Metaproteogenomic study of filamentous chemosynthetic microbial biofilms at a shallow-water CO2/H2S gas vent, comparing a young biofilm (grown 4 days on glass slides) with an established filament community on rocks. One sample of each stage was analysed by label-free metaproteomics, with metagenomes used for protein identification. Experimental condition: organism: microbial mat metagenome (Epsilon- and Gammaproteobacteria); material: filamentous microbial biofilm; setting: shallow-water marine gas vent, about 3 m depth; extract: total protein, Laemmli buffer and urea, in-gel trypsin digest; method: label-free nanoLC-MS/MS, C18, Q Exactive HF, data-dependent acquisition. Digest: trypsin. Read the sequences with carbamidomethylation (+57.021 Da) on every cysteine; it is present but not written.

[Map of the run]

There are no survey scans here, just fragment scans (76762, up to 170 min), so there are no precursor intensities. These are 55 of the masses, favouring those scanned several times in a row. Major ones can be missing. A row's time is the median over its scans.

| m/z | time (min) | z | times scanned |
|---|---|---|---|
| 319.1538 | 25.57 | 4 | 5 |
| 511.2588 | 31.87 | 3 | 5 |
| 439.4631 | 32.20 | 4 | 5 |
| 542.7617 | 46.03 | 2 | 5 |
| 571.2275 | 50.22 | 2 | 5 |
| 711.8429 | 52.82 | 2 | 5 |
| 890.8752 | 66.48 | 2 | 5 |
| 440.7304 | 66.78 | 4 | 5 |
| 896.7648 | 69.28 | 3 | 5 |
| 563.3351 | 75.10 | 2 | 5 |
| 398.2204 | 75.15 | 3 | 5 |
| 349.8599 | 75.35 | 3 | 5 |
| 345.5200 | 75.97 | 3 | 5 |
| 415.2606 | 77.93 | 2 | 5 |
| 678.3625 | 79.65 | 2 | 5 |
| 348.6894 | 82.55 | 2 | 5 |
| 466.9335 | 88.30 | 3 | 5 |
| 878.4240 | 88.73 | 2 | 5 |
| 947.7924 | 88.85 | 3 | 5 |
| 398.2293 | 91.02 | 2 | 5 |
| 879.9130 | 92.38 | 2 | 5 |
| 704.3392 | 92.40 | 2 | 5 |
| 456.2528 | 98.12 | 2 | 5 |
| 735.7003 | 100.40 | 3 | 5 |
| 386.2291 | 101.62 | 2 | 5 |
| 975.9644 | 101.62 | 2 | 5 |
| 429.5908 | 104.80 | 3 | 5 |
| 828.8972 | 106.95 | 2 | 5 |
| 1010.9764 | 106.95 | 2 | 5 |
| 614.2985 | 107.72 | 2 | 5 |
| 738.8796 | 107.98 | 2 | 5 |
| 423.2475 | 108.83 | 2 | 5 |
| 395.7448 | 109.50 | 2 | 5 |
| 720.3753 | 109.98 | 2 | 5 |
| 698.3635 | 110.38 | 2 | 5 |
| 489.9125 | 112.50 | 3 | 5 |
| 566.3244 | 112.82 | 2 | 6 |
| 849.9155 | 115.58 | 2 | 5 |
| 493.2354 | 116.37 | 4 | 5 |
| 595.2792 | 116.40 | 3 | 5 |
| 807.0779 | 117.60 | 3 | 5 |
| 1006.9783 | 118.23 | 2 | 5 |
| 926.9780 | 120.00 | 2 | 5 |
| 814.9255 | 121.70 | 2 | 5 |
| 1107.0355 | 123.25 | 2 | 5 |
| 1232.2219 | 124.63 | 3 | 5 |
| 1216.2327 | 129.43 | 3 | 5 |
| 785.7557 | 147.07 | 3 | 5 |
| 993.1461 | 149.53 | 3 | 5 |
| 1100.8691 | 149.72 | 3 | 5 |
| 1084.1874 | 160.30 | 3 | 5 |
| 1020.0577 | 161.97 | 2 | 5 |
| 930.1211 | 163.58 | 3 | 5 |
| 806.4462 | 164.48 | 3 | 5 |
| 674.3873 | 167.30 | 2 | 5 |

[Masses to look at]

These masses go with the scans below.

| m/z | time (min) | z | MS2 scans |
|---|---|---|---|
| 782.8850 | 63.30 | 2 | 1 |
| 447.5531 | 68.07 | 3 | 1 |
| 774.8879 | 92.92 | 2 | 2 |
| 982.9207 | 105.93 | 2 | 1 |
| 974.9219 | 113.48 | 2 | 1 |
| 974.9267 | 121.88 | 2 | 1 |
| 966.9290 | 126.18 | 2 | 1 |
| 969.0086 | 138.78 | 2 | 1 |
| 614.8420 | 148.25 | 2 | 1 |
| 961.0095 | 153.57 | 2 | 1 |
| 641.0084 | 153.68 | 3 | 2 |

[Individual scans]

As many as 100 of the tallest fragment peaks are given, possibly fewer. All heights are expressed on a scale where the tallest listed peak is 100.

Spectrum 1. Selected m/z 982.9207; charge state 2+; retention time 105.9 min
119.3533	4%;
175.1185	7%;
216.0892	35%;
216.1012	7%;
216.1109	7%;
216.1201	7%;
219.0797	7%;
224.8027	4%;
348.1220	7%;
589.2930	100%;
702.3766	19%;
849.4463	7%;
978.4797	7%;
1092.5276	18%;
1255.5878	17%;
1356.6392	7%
Call: M[+15.9949]AENM[+15.9949]TYNEFLPTTDR
How sure: high
Ions assigned: y1 175.1185 | b2 219.0797 | b3 348.1220 | y5 589.2930 | y6 702.3766 | y7 849.4463 | y8 978.4797 | y9 1092.5276 | y10 1255.5878 | y11 1356.6392

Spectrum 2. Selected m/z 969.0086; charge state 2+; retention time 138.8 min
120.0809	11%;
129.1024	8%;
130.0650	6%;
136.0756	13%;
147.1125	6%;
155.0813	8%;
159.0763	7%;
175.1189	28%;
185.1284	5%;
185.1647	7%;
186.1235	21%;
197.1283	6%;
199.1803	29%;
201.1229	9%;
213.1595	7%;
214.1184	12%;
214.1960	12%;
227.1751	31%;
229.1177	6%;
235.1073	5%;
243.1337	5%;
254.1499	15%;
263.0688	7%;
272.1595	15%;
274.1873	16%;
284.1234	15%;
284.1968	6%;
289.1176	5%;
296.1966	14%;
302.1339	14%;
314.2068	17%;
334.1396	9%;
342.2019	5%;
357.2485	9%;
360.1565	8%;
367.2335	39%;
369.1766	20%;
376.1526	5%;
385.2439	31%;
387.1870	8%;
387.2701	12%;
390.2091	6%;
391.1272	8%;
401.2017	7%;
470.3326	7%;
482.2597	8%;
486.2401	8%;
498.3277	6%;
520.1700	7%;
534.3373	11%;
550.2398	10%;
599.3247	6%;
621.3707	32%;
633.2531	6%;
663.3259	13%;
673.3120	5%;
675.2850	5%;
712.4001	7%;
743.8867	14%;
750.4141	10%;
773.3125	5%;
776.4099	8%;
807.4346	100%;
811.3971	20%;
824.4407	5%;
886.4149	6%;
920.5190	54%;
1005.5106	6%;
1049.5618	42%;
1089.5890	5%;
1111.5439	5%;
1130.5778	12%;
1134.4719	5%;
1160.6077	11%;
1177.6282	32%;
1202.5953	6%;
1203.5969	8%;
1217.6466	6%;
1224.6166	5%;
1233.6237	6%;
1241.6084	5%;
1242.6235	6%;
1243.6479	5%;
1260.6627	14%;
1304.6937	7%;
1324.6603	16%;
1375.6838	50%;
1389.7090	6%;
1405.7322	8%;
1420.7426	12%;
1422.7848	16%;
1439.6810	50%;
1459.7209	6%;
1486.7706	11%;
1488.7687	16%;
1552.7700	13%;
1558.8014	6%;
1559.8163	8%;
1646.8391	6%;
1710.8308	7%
Call: LLSAIDM[+15.9949]QEIGESFIVR
How sure: high
Ions assigned: immonium F 120.0809 | int SA 159.0763 | y1 175.1189 | int AI 185.1284 | int IV-28 185.1647 | a2 199.1803 | int LS 201.1229 | int IV 213.1595 | b2 227.1751 | int ID 229.1177 | int SF 235.1073 | int EI 243.1337 | int LSA-18 254.1499 | int DM[+15.9949] 263.0688 | int LSA 272.1595 | y2 274.1873 | b3-18 296.1966 | b3 314.2068 | a4 357.2485 | b4-18 367.2335 | int IDM[+15.9949] 376.1526 | b4 385.2439 | int SAID 387.1870 | y3 387.2701 | int DM[+15.9949]Q 391.1272 | a5 470.3326 | b5 498.3277 | int DM[+15.9949]QE 520.1700 | y4 534.3373 | y5 621.3707 | y6 750.4141 | y7 807.4346 | y8 920.5190 | y9 1049.5618 | b10 1130.5778 | y10 1177.6282 | y11-64 1260.6627 | y11 1324.6603 | y12-64 1375.6838 | y12 1439.6810 | y13-64 1488.7687 | y13 1552.7700 | y15-64 1646.8391 | y15 1710.8308
Probably mixed in: DSVVMTSGATESINWVIK (2+), giving y1 147.1125 | b3 302.1339 | b4 401.2017 | y9 1089.5890 | y11 1217.6466 | y13 1405.7322

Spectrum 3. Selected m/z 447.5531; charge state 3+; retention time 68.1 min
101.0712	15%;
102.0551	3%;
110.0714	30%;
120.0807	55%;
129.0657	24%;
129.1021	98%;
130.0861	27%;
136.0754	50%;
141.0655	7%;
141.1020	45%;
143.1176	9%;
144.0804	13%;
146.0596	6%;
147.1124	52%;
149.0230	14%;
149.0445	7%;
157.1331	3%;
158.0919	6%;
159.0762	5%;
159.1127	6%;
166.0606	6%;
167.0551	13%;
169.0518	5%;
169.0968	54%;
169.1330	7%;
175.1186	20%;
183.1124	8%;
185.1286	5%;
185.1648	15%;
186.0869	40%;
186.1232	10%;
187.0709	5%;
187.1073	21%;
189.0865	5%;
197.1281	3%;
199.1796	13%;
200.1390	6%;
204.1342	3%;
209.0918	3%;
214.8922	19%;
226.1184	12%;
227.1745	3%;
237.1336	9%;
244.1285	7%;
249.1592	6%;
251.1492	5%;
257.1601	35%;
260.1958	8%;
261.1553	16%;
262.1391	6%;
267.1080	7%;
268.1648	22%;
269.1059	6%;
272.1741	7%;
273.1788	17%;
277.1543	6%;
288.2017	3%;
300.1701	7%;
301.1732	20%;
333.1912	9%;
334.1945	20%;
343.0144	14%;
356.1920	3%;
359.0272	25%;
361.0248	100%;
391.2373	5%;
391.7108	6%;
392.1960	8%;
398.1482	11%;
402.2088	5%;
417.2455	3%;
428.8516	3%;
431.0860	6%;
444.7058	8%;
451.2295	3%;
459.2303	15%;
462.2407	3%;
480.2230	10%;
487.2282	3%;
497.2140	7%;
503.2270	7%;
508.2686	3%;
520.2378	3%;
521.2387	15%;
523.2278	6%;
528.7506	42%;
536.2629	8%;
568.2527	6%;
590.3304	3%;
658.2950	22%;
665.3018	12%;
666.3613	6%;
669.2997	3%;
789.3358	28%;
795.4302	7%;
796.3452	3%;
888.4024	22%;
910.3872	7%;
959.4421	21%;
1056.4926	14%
Call: AGGVPAVMHEMNK
How sure: high
Ions assigned: a2 101.0712 | immonium E 102.0551 | immonium H 110.0714 | b2 129.0657 | y1-18 129.1021 | y1-17 130.0861 | y1 147.1124 | a3 158.0919 | b3 186.0869 | y2-17 244.1285 | y2 261.1553 | int VPA 268.1648 | y3 392.1960 | int MHE 398.1482 | y7^2+ 444.7058 | y8^2+ 480.2230 | int VMHE 497.2140 | y4-18 503.2270 | y9-17^2+ 520.2378 | y4 521.2387 | y9^2+ 528.7506 | int PAVMH 536.2629 | y5 658.2950 | int PAVMHE 665.3018 | y6 789.3358 | y7 888.4024 | y8 959.4421 | y9 1056.4926

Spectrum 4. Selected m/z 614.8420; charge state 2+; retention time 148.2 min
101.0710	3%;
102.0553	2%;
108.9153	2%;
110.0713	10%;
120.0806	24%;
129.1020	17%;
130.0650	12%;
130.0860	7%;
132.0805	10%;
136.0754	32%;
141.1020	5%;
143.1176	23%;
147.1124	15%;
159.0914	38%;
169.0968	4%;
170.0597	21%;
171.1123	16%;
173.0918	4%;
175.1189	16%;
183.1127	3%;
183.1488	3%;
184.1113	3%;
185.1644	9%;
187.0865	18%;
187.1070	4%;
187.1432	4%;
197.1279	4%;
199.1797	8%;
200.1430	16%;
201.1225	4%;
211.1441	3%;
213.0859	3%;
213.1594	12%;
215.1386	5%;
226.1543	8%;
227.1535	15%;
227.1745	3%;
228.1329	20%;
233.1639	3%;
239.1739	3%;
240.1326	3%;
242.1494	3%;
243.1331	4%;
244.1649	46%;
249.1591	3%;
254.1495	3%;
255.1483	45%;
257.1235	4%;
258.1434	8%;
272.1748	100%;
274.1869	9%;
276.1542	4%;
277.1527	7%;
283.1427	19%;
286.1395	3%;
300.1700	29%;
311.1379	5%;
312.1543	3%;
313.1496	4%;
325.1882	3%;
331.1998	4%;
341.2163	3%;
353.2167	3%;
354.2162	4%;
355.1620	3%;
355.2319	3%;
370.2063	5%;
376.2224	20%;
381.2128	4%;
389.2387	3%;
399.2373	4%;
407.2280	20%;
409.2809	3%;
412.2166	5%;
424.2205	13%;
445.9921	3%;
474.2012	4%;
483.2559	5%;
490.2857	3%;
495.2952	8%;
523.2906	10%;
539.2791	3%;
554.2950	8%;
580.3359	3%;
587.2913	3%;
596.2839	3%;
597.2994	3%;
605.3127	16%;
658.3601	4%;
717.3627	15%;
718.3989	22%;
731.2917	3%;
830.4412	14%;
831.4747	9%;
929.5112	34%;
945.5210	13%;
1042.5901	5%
Call: WIVLYFYPK
How sure: high
Ions assigned: immonium F 120.0806 | y1-18 129.1020 | y1-17 130.0860 | immonium Y 136.0754 | y1 147.1124 | immonium W 159.0914 | y2-18 226.1543 | y2 244.1649 | a2 272.1748 | b2 300.1700 | int VLY 376.2224 | b3 399.2373 | y3 407.2280 | int LYF 424.2205 | int YFY 474.2012 | int VLYF 523.2906 | y4 554.2950 | y5 717.3627 | y6 830.4412 | y7 929.5112 | y8 1042.5901

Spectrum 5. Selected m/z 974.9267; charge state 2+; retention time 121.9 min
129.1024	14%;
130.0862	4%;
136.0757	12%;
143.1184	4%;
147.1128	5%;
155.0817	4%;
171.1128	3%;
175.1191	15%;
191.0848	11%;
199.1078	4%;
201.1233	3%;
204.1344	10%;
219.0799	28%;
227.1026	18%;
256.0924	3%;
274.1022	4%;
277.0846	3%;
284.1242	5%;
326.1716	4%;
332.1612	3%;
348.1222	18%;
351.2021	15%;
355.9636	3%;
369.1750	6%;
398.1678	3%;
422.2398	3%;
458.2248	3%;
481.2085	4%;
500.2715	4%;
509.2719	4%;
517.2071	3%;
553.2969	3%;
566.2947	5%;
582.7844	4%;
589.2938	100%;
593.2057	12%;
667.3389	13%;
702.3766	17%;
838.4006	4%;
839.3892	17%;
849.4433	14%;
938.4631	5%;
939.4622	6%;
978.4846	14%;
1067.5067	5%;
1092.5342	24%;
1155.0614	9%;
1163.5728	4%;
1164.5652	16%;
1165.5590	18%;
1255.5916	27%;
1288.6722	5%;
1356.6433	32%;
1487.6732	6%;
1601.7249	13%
Compared with scan 1, this peptide measures about 15.99 Da lighter. The peaks in common include scan 1's y1, y5, y6, y7, y8, y9, y10 and y11.
Call: M[+15.9949]AENMTYNEFLPTTDR
How sure: high
Ions assigned: immonium Y 136.0757 | b2-64 155.0817 | int PT-28 171.1128 | y1 175.1191 | a2 191.0848 | int PT 199.1078 | b2 219.0799 | b3-64 284.1242 | b3 348.1222 | b4-64 398.1678 | y5 589.2938 | b5 593.2057 | y6 702.3766 | y7 849.4433 | y8 978.4846 | y9 1092.5342 | y10 1255.5916 | y11 1356.6433 | y12 1487.6732 | y13 1601.7249

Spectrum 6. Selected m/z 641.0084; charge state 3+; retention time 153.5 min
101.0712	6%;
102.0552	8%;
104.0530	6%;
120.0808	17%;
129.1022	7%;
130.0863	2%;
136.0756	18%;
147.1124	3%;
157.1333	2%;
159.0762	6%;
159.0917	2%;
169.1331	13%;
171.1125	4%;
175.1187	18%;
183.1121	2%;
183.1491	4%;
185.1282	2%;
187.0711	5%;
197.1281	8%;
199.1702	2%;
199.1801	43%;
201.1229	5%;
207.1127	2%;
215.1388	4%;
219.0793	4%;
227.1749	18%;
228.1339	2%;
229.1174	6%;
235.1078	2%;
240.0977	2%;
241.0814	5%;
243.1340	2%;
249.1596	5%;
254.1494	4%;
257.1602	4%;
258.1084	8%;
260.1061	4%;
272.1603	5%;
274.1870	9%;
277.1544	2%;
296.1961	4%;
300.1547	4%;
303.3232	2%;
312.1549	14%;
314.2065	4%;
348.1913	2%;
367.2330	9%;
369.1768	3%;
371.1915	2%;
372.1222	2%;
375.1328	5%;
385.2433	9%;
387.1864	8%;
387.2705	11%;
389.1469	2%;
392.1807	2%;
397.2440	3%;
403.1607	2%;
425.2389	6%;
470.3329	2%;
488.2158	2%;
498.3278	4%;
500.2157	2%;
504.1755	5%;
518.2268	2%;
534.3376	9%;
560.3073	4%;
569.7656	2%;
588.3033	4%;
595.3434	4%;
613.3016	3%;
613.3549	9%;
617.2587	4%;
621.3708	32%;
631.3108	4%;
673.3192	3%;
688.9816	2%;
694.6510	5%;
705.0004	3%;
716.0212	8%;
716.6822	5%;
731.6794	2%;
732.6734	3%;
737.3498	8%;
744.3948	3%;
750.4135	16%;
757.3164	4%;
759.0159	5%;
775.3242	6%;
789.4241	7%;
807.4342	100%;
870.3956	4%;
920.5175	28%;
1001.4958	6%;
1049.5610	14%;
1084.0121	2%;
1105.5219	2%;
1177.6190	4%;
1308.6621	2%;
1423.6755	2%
Compared with scan 2, this peptide measures about 16.00 Da lighter. The peaks in common include that scan's y3, y4, y5, y6, y7, y8, y9 and y10. Shifted by that mass: scan 2's y11 to 1308.6621, y12 to 1423.6755.
Call: LLSAIDMQEIGESFIVR
How sure: high
Ions assigned: immonium Q 101.0712 | immonium E 102.0552 | immonium M 104.0530 | immonium F 120.0808 | int AI-28 157.1333 | int SA 159.0762 | int IG 171.1125 | y1 175.1187 | int LS-18 183.1121 | int AI 185.1282 | int GE 187.0711 | a2 199.1801 | int LS 201.1229 | int SF-28 207.1127 | int EI-28 215.1388 | b2 227.1749 | int ID 229.1174 | int SF 235.1078 | int QE-18 240.0977 | int EI 243.1340 | int LSA-18 254.1494 | y2-17 257.1602 | int QE 258.1084 | int MQ 260.1061 | int LSA 272.1603 | y2 274.1870 | b3-18 296.1961 | int AID 300.1547 | b3 314.2065 | int SFI 348.1913 | b4-18 367.2330 | int QEI 371.1915 | int DMQ 375.1328 | b4 385.2433 | int SAID 387.1864 | y3 387.2705 | int MQE 389.1469 | a5 470.3329 | int IDMQ 488.2158 | b5 498.3278 | int DMQE 504.1755 | y4 534.3376 | b6-18 595.3434 | b6 613.3549 | y5 621.3708 | b7 744.3948 | y6 750.4135 | y7-18 789.4241 | y7 807.4342 | y8 920.5175 | b9 1001.4958 | y9 1049.5610 | y10 1177.6190 | y11 1308.6621 | y12 1423.6755

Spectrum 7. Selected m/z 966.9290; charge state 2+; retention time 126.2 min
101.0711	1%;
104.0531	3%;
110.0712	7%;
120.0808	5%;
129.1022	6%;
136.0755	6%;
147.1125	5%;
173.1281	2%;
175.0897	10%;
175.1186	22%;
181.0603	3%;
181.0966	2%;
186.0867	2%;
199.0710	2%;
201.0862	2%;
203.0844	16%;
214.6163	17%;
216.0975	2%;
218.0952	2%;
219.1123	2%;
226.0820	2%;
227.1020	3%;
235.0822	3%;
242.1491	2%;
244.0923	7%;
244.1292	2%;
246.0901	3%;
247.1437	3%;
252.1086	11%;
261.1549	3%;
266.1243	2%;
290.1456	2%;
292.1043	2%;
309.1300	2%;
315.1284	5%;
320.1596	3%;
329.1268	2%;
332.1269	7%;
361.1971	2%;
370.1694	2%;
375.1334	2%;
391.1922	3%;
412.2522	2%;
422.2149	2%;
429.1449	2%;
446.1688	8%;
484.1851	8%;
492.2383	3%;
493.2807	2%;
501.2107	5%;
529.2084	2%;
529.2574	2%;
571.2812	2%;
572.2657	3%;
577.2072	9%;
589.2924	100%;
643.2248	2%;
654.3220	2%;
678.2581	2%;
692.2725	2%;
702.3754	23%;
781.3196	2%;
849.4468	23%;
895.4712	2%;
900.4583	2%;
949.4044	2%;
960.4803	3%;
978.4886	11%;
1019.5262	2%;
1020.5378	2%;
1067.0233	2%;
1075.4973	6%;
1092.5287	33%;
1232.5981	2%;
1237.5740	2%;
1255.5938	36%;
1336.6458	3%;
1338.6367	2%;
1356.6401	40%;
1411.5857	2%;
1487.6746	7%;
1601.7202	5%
Against scan 5, this peptide measures about 16.00 Da lighter. The peaks in common include scan 5's y6, y7, y8, y9, y10, y11, y12 and y13. Moved by the same mass: that scan's b2 to 203.0844, b3 to 332.1269, b5 to 577.2072.
Call: MAENMTYNEFLPTTDR
How sure: high
Ions assigned: immonium M 104.0531 | immonium F 120.0808 | immonium Y 136.0755 | a2 175.0897 | y1 175.1186 | int AE 201.0862 | b2 203.0844 | int EN-28 216.0975 | int NM-28 218.0952 | int EN-18 226.0820 | int EN 244.0923 | int NM 246.0901 | y2 290.1456 | int AEN 315.1284 | b3 332.1269 | int ENM 375.1334 | y3 391.1922 | b4-17 429.1449 | b4 446.1688 | y4 492.2383 | y5-18 571.2812 | y5-17 572.2657 | b5 577.2072 | y5 589.2924 | b6 678.2581 | y6 702.3754 | y7 849.4468 | y8-18 960.4803 | y8 978.4886 | y9-17 1075.4973 | y9 1092.5287 | y10-18 1237.5740 | y10 1255.5938 | y11-18 1338.6367 | y11 1356.6401 | y12 1487.6746 | y13 1601.7202

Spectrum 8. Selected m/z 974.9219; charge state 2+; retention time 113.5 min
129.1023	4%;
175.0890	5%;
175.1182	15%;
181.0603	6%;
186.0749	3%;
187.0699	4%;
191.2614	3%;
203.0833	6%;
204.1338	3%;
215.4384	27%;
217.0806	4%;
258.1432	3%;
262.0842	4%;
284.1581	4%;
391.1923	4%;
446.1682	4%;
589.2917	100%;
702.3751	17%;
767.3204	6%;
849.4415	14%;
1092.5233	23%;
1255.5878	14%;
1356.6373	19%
Same precursor as scan 5, but 8 min earlier. A modification may sit on another residue here, which would move the fragments between the two sites. Recurring here: that scan's y1, y5, y6, y7, y9, y10 and y11.
Call: MAENM[+15.9949]TYNEFLPTTDR
How sure: high
Ions assigned: a2 175.0890 | y1 175.1182 | b2 203.0833 | int TD 217.0806 | int NM[+15.9949] 262.0842 | y3 391.1923 | b4 446.1682 | y5 589.2917 | y6 702.3751 | y7 849.4415 | y9 1092.5233 | y10 1255.5878 | y11 1356.6373

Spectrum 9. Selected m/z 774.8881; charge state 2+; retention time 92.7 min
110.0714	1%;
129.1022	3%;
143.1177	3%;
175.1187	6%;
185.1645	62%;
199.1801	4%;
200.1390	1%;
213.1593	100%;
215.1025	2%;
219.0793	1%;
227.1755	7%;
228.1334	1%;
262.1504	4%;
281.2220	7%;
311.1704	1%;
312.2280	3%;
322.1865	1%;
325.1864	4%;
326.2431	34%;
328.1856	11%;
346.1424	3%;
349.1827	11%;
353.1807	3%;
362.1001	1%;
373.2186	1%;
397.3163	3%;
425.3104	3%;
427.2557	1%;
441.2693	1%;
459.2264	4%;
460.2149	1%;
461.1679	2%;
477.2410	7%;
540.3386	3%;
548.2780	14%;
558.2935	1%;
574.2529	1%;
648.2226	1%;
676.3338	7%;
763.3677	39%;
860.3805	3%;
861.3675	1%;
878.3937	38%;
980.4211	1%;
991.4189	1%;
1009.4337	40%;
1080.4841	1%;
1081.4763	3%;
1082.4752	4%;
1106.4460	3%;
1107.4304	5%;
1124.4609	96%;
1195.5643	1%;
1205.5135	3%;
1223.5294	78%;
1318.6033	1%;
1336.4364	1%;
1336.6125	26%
Call: VLIVDMDSQAQSSR
How sure: high
Ions assigned: y1 175.1187 | a2 185.1645 | int LI-28 199.1801 | b2 213.1593 | int VD 215.1025 | int LI 227.1755 | y2 262.1504 | b3 326.2431 | int IVD 328.1856 | int VDM 346.1424 | y3 349.1827 | int DMD 362.1001 | a4 397.3163 | b4 425.3104 | int LIVD 441.2693 | y4-18 459.2264 | y4-17 460.2149 | int VDMD 461.1679 | y4 477.2410 | b5 540.3386 | y5 548.2780 | y6 676.3338 | y7 763.3677 | y8-18 860.3805 | y8-17 861.3675 | y8 878.3937 | y9-18 991.4189 | y9 1009.4337 | y10-18 1106.4460 | y10-17 1107.4304 | y10 1124.4609 | y11-18 1205.5135 | y11 1223.5294 | y12-18 1318.6033 | y12 1336.6125

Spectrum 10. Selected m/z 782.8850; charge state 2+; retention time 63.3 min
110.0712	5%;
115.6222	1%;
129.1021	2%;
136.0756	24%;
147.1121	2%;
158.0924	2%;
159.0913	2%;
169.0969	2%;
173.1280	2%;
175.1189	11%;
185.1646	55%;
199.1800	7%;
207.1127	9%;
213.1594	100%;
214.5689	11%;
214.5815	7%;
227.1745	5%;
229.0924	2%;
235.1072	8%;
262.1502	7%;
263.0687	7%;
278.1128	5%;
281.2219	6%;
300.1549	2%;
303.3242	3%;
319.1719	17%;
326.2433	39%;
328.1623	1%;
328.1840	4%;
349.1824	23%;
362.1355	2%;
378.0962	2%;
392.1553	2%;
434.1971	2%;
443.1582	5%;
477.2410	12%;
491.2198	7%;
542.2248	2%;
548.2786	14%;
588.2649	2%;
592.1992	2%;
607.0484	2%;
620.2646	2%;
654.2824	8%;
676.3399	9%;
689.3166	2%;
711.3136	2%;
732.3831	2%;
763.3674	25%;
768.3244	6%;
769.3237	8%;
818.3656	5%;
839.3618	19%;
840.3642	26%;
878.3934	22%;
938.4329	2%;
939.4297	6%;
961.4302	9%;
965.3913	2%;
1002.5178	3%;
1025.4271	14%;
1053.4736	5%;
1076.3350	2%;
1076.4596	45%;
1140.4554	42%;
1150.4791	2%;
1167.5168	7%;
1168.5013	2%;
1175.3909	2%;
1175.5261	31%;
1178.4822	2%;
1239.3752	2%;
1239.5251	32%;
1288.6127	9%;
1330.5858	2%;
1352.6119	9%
Relative to scan 9, this peptide measures about 15.99 Da heavier. Recurring here: scan 9's y1, y2, y3, y4, y5, y6, y7 and y8. Shifted by that mass: scan 9's y9 to 1025.4271, y10 to 1140.4554, y11 to 1239.5251, y12 to 1352.6119.
Call: VLIVDM[+15.9949]DSQAQSSR
How sure: high
Ions assigned: y1-17 158.0924 | y1 175.1189 | a2 185.1646 | int LI-28 199.1800 | b2 213.1594 | int LI 227.1745 | y2 262.1502 | int DM[+15.9949] 263.0687 | b3 326.2433 | int QAQ 328.1623 | int IVD 328.1840 | y3 349.1824 | int VDM[+15.9949] 362.1355 | int DM[+15.9949]D 378.0962 | y4 477.2410 | y5 548.2786 | y11-64^2+ 588.2649 | y11^2+ 620.2646 | y6 676.3399 | y7 763.3674 | y8 878.3934 | y9-64 961.4302 | y9 1025.4271 | y10-64 1076.4596 | y10 1140.4554 | y11-64 1175.5261 | y11 1239.5251 | y12-64 1288.6127 | y12 1352.6119

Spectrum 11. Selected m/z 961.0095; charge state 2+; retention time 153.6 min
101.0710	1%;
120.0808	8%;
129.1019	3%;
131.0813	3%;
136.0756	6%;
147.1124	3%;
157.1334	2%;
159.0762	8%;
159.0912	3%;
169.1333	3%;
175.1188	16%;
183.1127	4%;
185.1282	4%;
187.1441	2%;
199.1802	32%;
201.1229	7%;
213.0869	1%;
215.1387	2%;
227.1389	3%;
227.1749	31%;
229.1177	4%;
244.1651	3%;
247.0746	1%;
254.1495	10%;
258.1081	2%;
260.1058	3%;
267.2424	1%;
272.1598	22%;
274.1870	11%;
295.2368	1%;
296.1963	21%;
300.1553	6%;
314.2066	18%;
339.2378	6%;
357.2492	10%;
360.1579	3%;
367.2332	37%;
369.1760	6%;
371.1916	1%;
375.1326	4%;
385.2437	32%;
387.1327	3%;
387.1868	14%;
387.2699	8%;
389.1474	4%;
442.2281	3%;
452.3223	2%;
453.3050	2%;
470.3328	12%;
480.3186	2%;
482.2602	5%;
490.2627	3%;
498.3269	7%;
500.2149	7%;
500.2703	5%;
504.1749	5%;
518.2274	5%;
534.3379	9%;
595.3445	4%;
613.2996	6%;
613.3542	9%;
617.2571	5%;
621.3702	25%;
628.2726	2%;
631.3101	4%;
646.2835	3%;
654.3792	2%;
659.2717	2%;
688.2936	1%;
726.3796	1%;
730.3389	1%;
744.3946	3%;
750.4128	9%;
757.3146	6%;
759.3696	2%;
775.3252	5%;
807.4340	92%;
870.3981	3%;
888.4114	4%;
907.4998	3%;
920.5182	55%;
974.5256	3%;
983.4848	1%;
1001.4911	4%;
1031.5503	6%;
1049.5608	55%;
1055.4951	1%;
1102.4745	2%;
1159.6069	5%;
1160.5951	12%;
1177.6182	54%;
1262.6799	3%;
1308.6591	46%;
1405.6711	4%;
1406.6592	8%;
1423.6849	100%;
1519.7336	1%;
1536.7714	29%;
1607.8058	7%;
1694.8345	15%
Same neutral mass as scan 6, at another charge and at about the same time. The peaks in common include scan 6's y5, y6, y7, y8, y9, y10, y11 and y12.
Call: LLSAIDMQEIGESFIVR
How sure: high
Ions assigned: immonium Q 101.0710 | immonium F 120.0808 | int SA-28 131.0813 | int AI-28 157.1334 | int SA 159.0762 | y1 175.1188 | int LS-18 183.1127 | int AI 185.1282 | a2 199.1802 | int LS 201.1229 | b2 227.1749 | int ID 229.1177 | int DM 247.0746 | int LSA-18 254.1495 | int QE 258.1081 | int MQ 260.1058 | int LSA 272.1598 | y2 274.1870 | b3-18 296.1963 | int AID 300.1553 | b3 314.2066 | a4 357.2492 | int IDM 360.1579 | b4-18 367.2332 | int QEI 371.1916 | int DMQ 375.1326 | b4 385.2437 | int SAID 387.1868 | y3 387.2699 | int MQE 389.1474 | a5 470.3328 | b5-18 480.3186 | b5 498.3269 | int DMQE 504.1749 | y4 534.3379 | b6-18 595.3445 | b6 613.3542 | y5 621.3702 | b7-18 726.3796 | b7 744.3946 | y6 750.4128 | y7 807.4340 | y8 920.5182 | b9-18 983.4848 | b9 1001.4911 | y9-18 1031.5503 | y9 1049.5608 | y10-18 1159.6069 | y10-17 1160.5951 | y10 1177.6182 | y11 1308.6591 | y12-18 1405.6711 | y12-17 1406.6592 | y12 1423.6849 | y13-17 1519.7336 | y13 1536.7714 | y14 1607.8058 | y15 1694.8345

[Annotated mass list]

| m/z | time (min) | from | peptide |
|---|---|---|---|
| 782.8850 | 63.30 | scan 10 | VLIVDM[+15.9949]DSQAQSSR |
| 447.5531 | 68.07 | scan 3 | AGGVPAVMHEMNK |
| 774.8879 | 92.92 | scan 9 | VLIVDMDSQAQSSR |
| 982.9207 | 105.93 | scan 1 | M[+15.9949]AENM[+15.9949]TYNEFLPTTDR |
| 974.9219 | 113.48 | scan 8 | MAENM[+15.9949]TYNEFLPTTDR |
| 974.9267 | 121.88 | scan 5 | M[+15.9949]AENMTYNEFLPTTDR |
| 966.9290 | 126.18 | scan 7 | MAENMTYNEFLPTTDR |
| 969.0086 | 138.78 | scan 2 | LLSAIDM[+15.9949]QEIGESFIVR |
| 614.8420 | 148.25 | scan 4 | WIVLYFYPK |
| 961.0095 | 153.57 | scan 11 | LLSAIDMQEIGESFIVR |
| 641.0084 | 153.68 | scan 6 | LLSAIDMQEIGESFIVR |